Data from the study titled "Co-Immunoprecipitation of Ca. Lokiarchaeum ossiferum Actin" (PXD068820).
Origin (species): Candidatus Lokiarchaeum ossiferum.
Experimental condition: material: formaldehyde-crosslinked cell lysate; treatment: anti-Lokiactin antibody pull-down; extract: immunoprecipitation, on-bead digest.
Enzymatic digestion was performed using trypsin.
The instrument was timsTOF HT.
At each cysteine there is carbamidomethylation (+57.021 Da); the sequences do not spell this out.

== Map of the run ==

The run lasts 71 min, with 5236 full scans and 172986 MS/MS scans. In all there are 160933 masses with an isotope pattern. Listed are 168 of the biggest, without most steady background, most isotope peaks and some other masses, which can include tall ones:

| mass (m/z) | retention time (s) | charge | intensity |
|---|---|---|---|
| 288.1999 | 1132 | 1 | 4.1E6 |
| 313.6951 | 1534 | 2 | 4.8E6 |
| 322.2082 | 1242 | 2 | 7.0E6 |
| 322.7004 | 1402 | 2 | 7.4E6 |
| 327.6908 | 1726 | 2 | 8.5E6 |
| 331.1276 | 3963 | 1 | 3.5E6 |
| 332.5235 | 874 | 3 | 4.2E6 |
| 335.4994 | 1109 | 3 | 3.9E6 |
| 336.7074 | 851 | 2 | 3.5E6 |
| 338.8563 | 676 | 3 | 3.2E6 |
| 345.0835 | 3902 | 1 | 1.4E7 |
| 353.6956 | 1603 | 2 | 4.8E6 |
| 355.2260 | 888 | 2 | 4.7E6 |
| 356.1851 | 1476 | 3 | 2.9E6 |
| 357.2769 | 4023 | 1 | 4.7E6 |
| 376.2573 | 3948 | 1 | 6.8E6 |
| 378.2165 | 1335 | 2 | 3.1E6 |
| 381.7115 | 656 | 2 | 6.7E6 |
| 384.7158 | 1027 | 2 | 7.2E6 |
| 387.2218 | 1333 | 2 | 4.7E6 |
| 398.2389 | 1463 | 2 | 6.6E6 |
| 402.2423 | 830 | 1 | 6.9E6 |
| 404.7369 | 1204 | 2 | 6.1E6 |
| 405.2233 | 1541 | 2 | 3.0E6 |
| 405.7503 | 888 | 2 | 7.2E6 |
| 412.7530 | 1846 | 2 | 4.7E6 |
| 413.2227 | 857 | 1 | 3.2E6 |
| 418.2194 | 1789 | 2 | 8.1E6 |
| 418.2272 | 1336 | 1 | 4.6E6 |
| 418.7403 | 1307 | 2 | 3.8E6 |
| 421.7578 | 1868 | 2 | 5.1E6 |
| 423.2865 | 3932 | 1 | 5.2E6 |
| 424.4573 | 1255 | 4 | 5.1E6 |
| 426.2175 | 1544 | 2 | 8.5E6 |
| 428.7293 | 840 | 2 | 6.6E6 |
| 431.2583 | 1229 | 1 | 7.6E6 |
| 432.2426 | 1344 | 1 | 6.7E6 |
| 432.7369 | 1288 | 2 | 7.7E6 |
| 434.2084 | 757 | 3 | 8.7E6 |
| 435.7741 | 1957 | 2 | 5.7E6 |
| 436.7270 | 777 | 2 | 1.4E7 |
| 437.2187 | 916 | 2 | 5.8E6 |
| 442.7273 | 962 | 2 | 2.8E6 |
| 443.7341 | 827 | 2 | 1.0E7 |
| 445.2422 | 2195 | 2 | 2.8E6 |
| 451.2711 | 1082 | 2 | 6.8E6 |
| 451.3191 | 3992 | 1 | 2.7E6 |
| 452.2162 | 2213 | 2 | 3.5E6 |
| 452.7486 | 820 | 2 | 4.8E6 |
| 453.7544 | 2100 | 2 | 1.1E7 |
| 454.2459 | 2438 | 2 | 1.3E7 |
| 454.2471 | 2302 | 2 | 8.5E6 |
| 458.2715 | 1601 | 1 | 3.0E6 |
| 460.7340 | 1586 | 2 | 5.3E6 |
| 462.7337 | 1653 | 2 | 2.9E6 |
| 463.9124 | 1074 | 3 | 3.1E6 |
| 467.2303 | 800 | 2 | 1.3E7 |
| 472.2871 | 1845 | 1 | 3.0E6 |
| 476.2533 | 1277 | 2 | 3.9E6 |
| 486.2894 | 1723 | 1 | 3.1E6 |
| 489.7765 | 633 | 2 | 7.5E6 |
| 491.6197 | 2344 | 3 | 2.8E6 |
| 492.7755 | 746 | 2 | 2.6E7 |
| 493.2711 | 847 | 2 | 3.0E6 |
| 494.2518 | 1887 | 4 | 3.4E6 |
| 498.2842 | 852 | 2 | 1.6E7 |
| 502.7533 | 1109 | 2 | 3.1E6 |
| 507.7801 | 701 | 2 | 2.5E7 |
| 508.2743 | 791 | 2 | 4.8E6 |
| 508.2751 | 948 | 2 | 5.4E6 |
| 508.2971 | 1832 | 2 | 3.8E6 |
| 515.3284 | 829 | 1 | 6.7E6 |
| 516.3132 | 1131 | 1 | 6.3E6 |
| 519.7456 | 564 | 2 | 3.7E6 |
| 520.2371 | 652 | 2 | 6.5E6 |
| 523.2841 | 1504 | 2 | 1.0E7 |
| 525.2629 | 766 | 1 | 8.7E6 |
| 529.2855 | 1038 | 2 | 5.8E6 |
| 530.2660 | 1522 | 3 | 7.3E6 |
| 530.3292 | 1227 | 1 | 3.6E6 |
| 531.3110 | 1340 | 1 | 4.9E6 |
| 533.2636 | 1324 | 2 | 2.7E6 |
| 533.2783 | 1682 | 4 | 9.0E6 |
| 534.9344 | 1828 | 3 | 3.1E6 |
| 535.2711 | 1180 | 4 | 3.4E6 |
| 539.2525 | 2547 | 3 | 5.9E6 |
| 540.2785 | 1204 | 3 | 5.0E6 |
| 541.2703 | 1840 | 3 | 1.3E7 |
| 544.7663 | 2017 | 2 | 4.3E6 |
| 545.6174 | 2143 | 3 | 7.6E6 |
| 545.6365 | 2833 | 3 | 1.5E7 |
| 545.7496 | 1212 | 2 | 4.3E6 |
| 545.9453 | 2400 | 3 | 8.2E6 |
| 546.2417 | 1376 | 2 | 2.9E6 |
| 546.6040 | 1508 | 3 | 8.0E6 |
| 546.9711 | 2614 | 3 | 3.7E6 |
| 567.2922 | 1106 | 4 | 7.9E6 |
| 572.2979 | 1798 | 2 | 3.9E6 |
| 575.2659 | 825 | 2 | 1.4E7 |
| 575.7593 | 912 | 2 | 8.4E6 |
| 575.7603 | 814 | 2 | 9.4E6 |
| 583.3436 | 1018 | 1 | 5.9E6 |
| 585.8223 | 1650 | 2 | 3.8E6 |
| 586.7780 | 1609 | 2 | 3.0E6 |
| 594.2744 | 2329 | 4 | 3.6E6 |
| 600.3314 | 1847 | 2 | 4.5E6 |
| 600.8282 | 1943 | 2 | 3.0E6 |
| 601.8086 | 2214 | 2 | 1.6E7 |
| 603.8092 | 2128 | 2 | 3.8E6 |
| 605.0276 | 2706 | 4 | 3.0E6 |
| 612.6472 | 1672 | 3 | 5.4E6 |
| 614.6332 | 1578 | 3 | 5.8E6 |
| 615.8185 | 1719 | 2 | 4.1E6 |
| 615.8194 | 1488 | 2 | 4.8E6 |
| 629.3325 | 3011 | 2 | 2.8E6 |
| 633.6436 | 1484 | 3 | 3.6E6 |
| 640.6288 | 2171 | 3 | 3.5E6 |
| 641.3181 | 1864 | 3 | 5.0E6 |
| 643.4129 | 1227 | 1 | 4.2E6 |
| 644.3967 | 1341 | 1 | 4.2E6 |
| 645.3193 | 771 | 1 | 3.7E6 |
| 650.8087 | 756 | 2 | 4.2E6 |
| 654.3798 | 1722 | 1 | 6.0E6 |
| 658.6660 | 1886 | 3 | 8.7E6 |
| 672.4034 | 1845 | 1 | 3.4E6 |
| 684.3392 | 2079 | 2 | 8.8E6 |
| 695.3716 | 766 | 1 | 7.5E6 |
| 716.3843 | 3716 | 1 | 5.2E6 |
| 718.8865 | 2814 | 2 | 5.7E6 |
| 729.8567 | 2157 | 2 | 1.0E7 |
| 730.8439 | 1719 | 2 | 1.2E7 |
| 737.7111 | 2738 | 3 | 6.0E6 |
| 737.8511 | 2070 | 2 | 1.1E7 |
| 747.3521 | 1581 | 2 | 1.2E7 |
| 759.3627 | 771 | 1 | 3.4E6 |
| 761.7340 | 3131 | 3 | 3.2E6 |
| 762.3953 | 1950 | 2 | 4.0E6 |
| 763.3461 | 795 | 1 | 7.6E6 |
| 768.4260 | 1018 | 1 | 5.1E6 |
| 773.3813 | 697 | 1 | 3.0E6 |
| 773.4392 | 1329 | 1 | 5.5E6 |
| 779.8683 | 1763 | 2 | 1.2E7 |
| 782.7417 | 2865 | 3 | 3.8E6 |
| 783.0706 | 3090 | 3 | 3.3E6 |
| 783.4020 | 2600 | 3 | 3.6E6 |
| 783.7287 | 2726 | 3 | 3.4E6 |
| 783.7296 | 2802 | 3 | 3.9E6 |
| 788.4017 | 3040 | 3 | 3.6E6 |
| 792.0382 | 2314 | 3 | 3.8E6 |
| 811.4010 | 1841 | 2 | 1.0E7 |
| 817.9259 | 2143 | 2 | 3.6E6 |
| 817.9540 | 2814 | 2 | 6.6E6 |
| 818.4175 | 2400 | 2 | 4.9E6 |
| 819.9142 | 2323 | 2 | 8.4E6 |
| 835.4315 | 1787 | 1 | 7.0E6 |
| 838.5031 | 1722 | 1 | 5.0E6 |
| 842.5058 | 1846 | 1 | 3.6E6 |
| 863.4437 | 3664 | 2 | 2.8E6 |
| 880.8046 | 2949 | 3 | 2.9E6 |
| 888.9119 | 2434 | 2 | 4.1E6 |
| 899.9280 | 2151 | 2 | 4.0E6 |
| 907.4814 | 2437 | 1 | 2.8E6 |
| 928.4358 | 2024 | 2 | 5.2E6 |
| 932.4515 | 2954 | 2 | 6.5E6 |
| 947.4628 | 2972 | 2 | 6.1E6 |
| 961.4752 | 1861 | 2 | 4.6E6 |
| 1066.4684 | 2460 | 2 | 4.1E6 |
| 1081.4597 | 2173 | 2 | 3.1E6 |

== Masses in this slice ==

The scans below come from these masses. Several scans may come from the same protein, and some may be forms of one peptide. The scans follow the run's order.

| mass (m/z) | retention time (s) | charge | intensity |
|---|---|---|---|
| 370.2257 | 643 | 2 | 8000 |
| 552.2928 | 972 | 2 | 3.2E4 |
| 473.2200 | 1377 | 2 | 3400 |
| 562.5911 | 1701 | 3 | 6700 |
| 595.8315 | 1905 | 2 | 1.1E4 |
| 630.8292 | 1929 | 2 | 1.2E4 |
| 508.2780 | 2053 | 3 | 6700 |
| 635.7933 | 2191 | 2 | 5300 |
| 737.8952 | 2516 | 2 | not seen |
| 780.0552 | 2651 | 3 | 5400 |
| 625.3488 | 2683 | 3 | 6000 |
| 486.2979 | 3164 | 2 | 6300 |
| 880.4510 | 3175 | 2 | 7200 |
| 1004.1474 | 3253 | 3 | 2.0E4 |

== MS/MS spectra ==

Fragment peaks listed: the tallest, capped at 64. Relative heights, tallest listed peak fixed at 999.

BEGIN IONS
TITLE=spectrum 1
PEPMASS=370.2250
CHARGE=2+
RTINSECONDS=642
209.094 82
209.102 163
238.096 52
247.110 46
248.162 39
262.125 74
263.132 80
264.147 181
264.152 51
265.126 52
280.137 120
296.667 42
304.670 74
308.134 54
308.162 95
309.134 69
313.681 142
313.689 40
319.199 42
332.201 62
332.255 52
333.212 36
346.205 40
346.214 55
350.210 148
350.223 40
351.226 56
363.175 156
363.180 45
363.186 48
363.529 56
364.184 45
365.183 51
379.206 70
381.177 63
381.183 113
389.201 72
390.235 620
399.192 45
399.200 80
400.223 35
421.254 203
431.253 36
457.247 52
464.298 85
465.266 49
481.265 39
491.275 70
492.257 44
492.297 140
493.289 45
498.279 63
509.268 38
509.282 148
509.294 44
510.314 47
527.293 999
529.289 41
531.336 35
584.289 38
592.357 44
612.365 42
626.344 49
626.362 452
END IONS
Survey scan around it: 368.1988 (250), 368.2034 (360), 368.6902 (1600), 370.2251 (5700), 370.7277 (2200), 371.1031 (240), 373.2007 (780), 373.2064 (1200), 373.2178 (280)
Ions assigned:
- 248.162: y2 +TK
- 319.199: y3 +A
- 390.235: y4 +A
- 527.293: y5 +H
- 264.152: y5²⁺
- 626.362: y6 +V
- 313.681: y6²⁺
- 350.223: b3 +LVH
- 421.254: b4 +A
- 492.297: b5 +A
- 509.282: y5-H2O
- 464.298: a5
- 209.102: int. HA
Candidate: LVHAATK (fairly high)
Source protein: Uncharacterized protein (NEF87_002914, A0ABY6HSZ7)

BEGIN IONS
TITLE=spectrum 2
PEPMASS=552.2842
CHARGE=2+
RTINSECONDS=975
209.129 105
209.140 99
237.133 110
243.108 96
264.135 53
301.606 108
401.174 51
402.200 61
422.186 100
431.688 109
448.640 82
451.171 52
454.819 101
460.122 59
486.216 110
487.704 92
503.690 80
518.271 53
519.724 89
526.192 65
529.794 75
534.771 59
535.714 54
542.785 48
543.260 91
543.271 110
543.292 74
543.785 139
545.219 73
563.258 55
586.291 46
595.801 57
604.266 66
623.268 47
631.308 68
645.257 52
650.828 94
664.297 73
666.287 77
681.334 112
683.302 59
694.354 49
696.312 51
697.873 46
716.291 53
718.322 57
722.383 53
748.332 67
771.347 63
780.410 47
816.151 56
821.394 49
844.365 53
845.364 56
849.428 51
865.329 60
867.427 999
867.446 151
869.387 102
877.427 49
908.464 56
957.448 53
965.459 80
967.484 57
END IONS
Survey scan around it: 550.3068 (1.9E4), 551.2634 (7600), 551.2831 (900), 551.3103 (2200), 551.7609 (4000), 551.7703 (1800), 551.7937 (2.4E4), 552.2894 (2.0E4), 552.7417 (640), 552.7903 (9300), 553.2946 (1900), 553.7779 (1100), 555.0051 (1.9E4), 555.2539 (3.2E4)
Ions assigned:
- 518.271: y5
- 681.334: y6 +Y
- 780.410: y7 +V
- 867.427: y8 +S
- 237.133: b2 +HV
- 586.291: b5 +SVY
- 664.297: y6-NH3
- 849.428: y8-H2O
- 209.140: a2
- 543.271: prec-H2O²⁺
Candidate: HVSVYQSGAR (fairly high)
Source protein: Mucoidy inhibitor MuiA family protein (NEF87_001329, A0ABY6HRD9)

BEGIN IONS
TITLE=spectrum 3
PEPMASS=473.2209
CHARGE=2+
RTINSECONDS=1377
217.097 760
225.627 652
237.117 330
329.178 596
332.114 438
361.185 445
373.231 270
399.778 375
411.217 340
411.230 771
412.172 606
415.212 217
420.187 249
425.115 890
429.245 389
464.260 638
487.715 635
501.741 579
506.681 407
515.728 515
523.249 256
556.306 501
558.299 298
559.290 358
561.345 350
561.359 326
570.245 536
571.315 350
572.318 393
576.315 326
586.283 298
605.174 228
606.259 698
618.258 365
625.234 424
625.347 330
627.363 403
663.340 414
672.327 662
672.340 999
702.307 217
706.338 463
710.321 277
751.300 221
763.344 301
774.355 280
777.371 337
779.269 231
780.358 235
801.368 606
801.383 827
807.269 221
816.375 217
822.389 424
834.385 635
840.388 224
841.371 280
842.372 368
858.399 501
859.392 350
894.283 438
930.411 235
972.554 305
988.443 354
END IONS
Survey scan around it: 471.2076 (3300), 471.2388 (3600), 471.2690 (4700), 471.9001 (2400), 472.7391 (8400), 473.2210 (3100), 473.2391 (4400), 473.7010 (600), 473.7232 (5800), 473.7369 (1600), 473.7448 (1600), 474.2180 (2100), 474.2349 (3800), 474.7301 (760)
Ions assigned:
- 411.230: y3 +TYK
- 558.299: y4 +F
- 672.340: y5 +N
- 801.383: y6 +E
- 858.399: y7 +G
- 840.388: y7-H2O
- 841.371: y7-NH3
- 618.258: b6-H2O
Candidate: SGENFTYK (high)
Source protein: VWFA domain-containing protein (NEF87_003241, A0ABY6HU61)

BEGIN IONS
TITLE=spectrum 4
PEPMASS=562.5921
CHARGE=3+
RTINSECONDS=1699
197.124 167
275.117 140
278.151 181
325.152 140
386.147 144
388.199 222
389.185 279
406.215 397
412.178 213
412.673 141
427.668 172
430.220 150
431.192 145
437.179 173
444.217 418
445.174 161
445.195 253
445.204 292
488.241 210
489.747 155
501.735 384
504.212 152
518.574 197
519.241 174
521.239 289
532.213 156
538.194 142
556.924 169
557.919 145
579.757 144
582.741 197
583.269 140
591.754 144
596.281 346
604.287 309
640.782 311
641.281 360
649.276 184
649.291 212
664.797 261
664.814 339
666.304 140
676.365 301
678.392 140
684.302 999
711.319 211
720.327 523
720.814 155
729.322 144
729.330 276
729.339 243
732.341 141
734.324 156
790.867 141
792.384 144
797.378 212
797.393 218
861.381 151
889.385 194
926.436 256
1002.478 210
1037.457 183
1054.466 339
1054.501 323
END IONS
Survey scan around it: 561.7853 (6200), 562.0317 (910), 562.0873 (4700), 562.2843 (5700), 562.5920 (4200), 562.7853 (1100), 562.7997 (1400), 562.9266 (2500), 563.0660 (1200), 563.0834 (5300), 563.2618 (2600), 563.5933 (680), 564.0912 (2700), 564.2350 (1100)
Ions assigned:
- 278.151: y2 +MK
- 406.215: y3 +Q
- 521.239: y4 +D
- 684.302: y5 +Y
- 797.393: y6 +L
- 926.436: y7 +E
- 1054.501: y8 +Q
- 596.281: y9²⁺ +H
- 664.814: y10²⁺ +H
- 729.330: y11²⁺ +E
- 889.385: b7
- 445.195: b7²⁺
- 1002.478: b8 +L
- 501.735: b8²⁺
- 583.269: b9²⁺ +Y
- 640.782: b10²⁺ +D
- 389.185: y3-NH3
- 504.212: y4-NH3
- 666.304: y5-H2O
- 1037.457: y8-NH3
- 519.241: y8-NH3²⁺
- 720.327: y11-H2O²⁺
- 720.814: y11-NH3²⁺
- 556.924: prec-NH3³⁺
- 641.281: b10²⁺ 13C
Candidate: DLEHHQELYDQMK (high)
Source protein: Glutamate--tRNA ligase (NEF87_001985, A0ABY6HQA7)

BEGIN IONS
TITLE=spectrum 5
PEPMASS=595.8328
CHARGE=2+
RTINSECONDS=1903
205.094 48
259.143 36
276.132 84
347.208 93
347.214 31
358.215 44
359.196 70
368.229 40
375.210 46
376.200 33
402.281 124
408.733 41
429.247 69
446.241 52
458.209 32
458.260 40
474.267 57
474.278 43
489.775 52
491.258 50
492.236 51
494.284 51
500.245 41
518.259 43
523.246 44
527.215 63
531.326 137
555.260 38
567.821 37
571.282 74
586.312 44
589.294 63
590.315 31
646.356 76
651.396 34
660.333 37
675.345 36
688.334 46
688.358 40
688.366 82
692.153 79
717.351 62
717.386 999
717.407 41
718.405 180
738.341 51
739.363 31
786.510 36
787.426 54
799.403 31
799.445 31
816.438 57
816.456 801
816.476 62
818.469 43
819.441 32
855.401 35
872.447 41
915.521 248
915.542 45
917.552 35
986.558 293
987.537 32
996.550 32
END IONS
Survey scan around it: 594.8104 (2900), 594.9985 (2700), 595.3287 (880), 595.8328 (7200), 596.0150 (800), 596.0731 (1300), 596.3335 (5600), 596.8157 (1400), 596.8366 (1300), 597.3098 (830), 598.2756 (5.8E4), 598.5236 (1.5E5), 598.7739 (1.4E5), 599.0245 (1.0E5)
Ions assigned:
- 402.281: y3 +VRK
- 531.326: y4 +Q[Deamidated]
- 646.356: y5 +D
- 717.386: y6 +A
- 359.196: y6²⁺
- 816.456: y7 +V
- 408.733: y7²⁺
- 915.521: y8 +V
- 458.260: y8²⁺
- 986.558: y9 +A
- 205.094: b2 +GF
- 276.132: b3 +A
- 474.267: b5 +VV
- 660.333: b7 +AD
- 799.445: y7-NH3
- 500.245: int. DQ[Deamidated]VR
Candidate: GFAVVADQ[Deamidated]VRK (high)
Source protein: Methyl-accepting chemotaxis protein (NEF87_004953, A0ABY6HYQ1)

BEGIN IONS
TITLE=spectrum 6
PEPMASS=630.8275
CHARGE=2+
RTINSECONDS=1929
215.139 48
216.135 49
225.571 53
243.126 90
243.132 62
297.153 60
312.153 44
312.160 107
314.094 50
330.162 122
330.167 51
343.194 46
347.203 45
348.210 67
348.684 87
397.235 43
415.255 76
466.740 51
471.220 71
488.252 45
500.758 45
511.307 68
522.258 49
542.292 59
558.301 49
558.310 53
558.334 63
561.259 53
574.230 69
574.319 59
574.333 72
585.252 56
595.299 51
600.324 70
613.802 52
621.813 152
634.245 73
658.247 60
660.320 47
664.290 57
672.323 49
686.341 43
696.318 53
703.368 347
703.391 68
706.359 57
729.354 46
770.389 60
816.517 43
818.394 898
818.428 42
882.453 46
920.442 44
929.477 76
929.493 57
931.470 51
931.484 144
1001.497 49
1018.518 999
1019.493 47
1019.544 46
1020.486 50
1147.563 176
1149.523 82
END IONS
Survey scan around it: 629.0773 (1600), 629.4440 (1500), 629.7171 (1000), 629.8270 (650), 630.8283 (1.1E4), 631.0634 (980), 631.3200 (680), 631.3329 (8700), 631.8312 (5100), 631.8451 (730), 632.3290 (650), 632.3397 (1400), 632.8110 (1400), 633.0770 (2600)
Ions assigned:
- 347.203: y3 +TAR
- 574.333: y5 +NI
- 703.368: y6 +E
- 818.394: y7 +D
- 931.484: y8 +I
- 1018.518: y9 +S
- 1147.563: y10 +E
- 243.132: b2 +IE
- 330.167: b3 +S
- 686.341: y6-NH3
- 1001.497: y9-NH3
- 500.758: y9-H2O²⁺
- 312.153: b3-H2O
- 215.139: a2
- 621.813: prec-H2O²⁺
Candidate: IESIDENITAR (high)
Source protein: Glutamate--tRNA ligase (NEF87_001985, A0ABY6HQA7)

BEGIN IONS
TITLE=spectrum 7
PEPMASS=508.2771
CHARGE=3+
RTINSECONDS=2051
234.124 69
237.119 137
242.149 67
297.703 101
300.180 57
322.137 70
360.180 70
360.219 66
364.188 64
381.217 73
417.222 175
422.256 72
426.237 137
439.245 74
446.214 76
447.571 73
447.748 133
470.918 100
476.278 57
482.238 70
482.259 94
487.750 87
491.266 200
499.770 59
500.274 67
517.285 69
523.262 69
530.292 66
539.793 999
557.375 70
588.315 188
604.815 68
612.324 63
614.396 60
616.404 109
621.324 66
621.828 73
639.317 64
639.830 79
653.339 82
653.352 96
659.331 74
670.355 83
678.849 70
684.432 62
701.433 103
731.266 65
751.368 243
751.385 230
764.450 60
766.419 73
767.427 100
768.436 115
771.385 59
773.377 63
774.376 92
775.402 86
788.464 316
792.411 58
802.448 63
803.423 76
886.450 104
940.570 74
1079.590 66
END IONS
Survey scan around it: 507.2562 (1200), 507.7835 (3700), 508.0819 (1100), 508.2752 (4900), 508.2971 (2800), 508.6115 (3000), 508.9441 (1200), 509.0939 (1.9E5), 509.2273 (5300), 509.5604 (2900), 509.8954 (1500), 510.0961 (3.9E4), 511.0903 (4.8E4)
Ions assigned:
- 417.222: y4
- 653.352: y6 +HV
- 447.748: y9²⁺ +GAL
- 491.266: y10²⁺ +S
- 539.793: y11²⁺ +P
- 621.324: y12²⁺ +Y
- 482.259: y10-H2O²⁺
- 612.324: y12-H2O²⁺
- 242.149: int. GAL
- 426.237: int. PSGAL
- 621.828: y12²⁺ 13C
Candidate: LAPYPSGALHVGNAR (high)
Source protein: Glutamate--tRNA ligase (NEF87_001985, A0ABY6HQA7)

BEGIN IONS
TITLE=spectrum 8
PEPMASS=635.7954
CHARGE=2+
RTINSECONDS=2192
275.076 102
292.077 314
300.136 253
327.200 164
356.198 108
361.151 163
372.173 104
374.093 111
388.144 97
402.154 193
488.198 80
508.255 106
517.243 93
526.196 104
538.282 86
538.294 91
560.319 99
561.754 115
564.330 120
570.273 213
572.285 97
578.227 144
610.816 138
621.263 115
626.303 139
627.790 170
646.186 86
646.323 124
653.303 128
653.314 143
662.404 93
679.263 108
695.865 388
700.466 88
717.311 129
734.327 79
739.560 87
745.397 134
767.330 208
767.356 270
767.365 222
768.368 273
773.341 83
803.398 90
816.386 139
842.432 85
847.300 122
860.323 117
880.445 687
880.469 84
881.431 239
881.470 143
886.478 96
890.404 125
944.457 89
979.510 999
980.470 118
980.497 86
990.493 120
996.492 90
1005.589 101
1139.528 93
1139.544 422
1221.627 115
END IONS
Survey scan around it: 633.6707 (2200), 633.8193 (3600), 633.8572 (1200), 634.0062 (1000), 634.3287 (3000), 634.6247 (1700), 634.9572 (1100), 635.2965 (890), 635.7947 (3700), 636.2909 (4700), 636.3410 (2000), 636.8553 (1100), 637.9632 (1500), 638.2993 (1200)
Ions assigned:
- 538.282: y4
- 653.314: y5 +D
- 767.356: y6 +N
- 880.445: y7 +L
- 979.510: y8 +V
- 1139.544: y9 +C
- 570.273: y9²⁺
- 292.077: b2 +MC
- 561.754: y9-NH3²⁺
- 327.200: int. VLN
Candidate: MCVLNDEYVK (high)
Source protein: Glutamate--tRNA ligase (NEF87_001985, A0ABY6HQA7)

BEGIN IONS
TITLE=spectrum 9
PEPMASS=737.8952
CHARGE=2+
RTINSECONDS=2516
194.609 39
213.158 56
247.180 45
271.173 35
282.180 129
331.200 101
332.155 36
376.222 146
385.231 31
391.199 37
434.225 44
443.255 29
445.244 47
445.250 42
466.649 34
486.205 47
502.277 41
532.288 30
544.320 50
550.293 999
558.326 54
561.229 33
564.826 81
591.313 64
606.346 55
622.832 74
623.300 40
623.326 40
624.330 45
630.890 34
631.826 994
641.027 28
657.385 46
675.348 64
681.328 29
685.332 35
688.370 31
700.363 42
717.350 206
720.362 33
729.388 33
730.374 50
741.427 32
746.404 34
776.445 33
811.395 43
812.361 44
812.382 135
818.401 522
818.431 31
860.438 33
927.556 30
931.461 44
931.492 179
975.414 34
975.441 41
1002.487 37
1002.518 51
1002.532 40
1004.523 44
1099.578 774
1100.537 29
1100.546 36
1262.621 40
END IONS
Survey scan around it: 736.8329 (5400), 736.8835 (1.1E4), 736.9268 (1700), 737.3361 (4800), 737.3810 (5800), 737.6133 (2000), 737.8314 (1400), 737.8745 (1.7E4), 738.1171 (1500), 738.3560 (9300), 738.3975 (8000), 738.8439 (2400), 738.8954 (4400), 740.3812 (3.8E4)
Ions assigned:
- 717.350: y6
- 818.401: y7 +T
- 931.492: y8 +I
- 1002.518: y9 +A
- 1099.578: y10 +P
- 550.293: y10²⁺
- 1262.621: y11 +Y
- 631.826: y11²⁺
- 688.370: y12²⁺ +L
- 213.158: b2 +VL
- 376.222: b3 +Y
- 544.320: b5 +PA
- 657.385: b6 +I
- 271.173: y2-NH3
- 623.300: y11-NH3²⁺
- 729.388: prec-NH3²⁺
- 282.180: int. PAI
- 445.244: int. LYPA
Candidate: VLYPAITEGQDIR (high)
Source protein: Glutamate--tRNA ligase (NEF87_001985, A0ABY6HQA7)

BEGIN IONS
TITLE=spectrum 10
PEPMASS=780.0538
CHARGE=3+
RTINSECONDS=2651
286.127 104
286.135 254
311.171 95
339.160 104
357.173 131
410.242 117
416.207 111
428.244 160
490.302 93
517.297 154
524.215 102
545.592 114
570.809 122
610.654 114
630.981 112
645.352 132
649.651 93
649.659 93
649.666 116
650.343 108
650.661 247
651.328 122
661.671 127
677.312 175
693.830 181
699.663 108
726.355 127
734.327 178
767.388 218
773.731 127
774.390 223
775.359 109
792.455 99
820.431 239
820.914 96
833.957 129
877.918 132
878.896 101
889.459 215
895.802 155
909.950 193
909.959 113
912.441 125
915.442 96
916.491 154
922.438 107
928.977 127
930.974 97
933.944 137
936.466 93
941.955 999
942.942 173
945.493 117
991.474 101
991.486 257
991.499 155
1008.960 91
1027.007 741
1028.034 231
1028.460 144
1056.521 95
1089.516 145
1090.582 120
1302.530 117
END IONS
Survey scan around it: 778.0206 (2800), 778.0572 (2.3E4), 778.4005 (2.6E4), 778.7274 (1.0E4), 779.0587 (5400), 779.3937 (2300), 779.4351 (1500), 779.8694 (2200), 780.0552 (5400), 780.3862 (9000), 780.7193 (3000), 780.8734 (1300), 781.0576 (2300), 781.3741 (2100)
Ions assigned:
- 677.312: y6
- 339.160: y6²⁺
- 889.459: y8 +VL
- 651.328: y12²⁺
- 941.955: y17²⁺
- 991.486: y18²⁺ +V
- 1027.007: y19²⁺ +A
- 286.135: b3 +EGV
- 357.173: b4 +A
- 767.388: y14-H2O²⁺
- 774.390: prec-NH3³⁺
Candidate: EGVAVEDSIHPDSIVLGTQDEK (fairly high)
Source protein: UDP-glucose 6-dehydrogenase (NEF87_004130, A0ABY6HWD6)

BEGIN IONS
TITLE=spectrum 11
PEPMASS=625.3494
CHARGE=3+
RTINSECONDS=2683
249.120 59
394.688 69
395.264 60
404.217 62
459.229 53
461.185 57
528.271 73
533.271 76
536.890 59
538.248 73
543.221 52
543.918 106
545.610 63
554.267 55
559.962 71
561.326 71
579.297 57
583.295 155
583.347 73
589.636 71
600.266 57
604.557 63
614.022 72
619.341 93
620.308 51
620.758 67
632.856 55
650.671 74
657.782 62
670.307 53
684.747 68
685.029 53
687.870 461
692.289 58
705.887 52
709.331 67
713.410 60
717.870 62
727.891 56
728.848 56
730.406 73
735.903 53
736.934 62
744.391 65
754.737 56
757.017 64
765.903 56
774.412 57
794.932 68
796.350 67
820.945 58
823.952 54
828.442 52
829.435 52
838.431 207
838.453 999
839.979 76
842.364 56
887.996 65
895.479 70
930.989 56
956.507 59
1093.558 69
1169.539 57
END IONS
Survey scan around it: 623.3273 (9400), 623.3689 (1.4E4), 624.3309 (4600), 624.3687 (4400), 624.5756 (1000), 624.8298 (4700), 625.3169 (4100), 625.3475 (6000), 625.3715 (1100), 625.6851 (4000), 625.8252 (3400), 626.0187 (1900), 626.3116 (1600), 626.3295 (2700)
Ions assigned: -
Candidate: not identified

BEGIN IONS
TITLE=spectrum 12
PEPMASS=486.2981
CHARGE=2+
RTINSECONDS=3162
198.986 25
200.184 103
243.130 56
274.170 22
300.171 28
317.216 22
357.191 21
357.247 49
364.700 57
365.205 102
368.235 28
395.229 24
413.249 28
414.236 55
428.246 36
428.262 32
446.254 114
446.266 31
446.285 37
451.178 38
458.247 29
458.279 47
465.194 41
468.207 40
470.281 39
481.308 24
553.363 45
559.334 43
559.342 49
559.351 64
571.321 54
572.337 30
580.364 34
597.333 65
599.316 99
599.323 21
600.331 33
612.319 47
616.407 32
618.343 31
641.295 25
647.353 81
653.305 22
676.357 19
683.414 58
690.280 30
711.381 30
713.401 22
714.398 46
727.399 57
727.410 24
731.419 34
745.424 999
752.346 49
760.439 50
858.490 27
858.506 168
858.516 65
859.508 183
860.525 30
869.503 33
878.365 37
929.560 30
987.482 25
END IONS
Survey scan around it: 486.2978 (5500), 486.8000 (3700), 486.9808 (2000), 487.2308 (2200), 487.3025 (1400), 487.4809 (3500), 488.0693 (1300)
Ions assigned:
- 317.216: y3 +GLK
- 446.266: y4 +E
- 559.342: y5 +L
- 745.424: y6 +W
- 858.506: y7 +I
- 413.249: b3 +IIW
- 428.246: y4-H2O
- 727.410: y6-H2O
- 364.700: y6-NH3²⁺
- 859.508: y7 13C
Candidate: IIWLEGLK (high)
Source protein: Glutamate--tRNA ligase (NEF87_001985, A0ABY6HQA7)

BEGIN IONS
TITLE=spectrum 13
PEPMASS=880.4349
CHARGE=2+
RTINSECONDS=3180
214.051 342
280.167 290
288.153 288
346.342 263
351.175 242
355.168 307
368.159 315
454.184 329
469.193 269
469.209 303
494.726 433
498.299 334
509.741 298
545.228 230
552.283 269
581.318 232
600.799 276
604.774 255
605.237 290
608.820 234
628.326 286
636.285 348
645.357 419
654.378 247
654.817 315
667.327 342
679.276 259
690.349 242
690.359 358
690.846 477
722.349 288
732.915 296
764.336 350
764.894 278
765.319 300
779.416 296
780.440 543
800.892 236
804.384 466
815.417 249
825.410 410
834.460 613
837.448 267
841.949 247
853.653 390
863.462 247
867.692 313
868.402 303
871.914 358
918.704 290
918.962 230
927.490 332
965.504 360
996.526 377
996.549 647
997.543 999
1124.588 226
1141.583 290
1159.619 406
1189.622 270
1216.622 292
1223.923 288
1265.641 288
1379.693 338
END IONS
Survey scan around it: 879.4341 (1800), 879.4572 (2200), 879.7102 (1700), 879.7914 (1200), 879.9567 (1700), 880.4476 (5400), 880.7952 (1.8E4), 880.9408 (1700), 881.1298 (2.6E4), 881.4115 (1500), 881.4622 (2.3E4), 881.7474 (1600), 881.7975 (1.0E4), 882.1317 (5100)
Ions assigned:
- 764.336: y6
- 498.299: b4
- 996.549: b9
- 1159.619: b10 +Y
- 1216.622: b11 +G
- 608.820: b11²⁺
- 1379.693: b12 +Y
- 690.349: b12²⁺
- 779.416: b7-NH3
- 1141.583: b10-H2O
- 871.914: prec-NH3²⁺
Candidate: LRDISPNSIYGYFTN (low)
Source protein: Glutamate--tRNA ligase (NEF87_001985, A0ABY6HQA7), if the peptide is right

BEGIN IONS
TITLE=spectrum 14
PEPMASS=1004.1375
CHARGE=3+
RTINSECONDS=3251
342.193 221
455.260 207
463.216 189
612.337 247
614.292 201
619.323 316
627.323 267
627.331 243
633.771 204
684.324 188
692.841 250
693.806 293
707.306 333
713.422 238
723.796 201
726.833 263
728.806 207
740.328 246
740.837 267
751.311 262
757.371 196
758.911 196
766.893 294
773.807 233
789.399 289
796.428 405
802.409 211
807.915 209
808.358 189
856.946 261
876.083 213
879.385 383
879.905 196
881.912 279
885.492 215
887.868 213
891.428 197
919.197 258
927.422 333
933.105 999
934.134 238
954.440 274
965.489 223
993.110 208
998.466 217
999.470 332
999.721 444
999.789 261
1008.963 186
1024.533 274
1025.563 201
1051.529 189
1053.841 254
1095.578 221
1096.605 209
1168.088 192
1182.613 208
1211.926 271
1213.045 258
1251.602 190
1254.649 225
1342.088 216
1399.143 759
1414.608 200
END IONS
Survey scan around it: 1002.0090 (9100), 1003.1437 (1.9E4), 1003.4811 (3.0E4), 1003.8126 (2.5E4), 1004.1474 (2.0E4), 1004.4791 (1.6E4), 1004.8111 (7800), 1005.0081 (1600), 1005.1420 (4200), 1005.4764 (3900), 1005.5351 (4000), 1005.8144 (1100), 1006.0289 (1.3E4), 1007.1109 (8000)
Ions assigned:
- 796.428: y7
- 455.260: y8²⁺ +L
- 1024.533: y9 +D
- 1095.578: y10 +A
- 1182.613: y11 +S
- 627.331: y12²⁺ +A
- 692.841: y13²⁺ +M
- 1399.143: y25²⁺
- 933.105: y25³⁺
- 740.328: b13²⁺
- 879.385: b15²⁺ +FM
- 684.324: y13-NH3²⁺
- 757.371: y14-H2O²⁺
- 1008.963: y18-NH3²⁺
- 1342.088: y24-NH3²⁺
- 998.466: prec-NH3³⁺
Candidate: NVPMGINNHQCDVFMASADLDAVINHK (fairly high)
Source protein: Glutamate--tRNA ligase (NEF87_001985, A0ABY6HQA7)

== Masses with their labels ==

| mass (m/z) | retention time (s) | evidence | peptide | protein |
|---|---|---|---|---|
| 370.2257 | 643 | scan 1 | LVHAATK | Uncharacterized protein (A0ABY6HSZ7) |
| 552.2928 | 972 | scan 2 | HVSVYQSGAR | Mucoidy inhibitor MuiA family protein (A0ABY6HRD9) |
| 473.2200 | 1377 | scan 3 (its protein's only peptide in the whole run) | SGENFTYK | VWFA domain-containing protein (A0ABY6HU61) (rests on one peptide) |
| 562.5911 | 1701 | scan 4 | DLEHHQELYDQMK | Glutamate--tRNA ligase (A0ABY6HQA7) |
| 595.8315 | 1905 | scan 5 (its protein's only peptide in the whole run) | GFAVVADQ[Deamidated]VRK | Methyl-accepting chemotaxis protein (A0ABY6HYQ1) (rests on one peptide) |
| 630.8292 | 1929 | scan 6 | IESIDENITAR | Glutamate--tRNA ligase (A0ABY6HQA7) |
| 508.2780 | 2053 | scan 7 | LAPYPSGALHVGNAR | Glutamate--tRNA ligase (A0ABY6HQA7) |
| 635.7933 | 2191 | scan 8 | MCVLNDEYVK | Glutamate--tRNA ligase (A0ABY6HQA7) |
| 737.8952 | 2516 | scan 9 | VLYPAITEGQDIR | Glutamate--tRNA ligase (A0ABY6HQA7) |
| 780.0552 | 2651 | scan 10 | EGVAVEDSIHPDSIVLGTQDEK | UDP-glucose 6-dehydrogenase (A0ABY6HWD6) |
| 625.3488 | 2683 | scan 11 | unassigned | - |
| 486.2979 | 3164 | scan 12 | IIWLEGLK | Glutamate--tRNA ligase (A0ABY6HQA7) |
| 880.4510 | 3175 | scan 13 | LRDISPNSIYGYFTN (uncertain) | Glutamate--tRNA ligase (A0ABY6HQA7), if the peptide is right |
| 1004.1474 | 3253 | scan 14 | NVPMGINNHQCDVFMASADLDAVINHK | Glutamate--tRNA ligase (A0ABY6HQA7) |

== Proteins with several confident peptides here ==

- Scans 4, 6, 7, 8, 9, 12 and 14: 7 peptides of Glutamate--tRNA ligase (NEF87_001985, A0ABY6HQA7). These scans cover residues 7-14, 105-129, 230-242, 459-485, 488-500 and 509-519 of its 594 residues. Scan 13 may belong here too.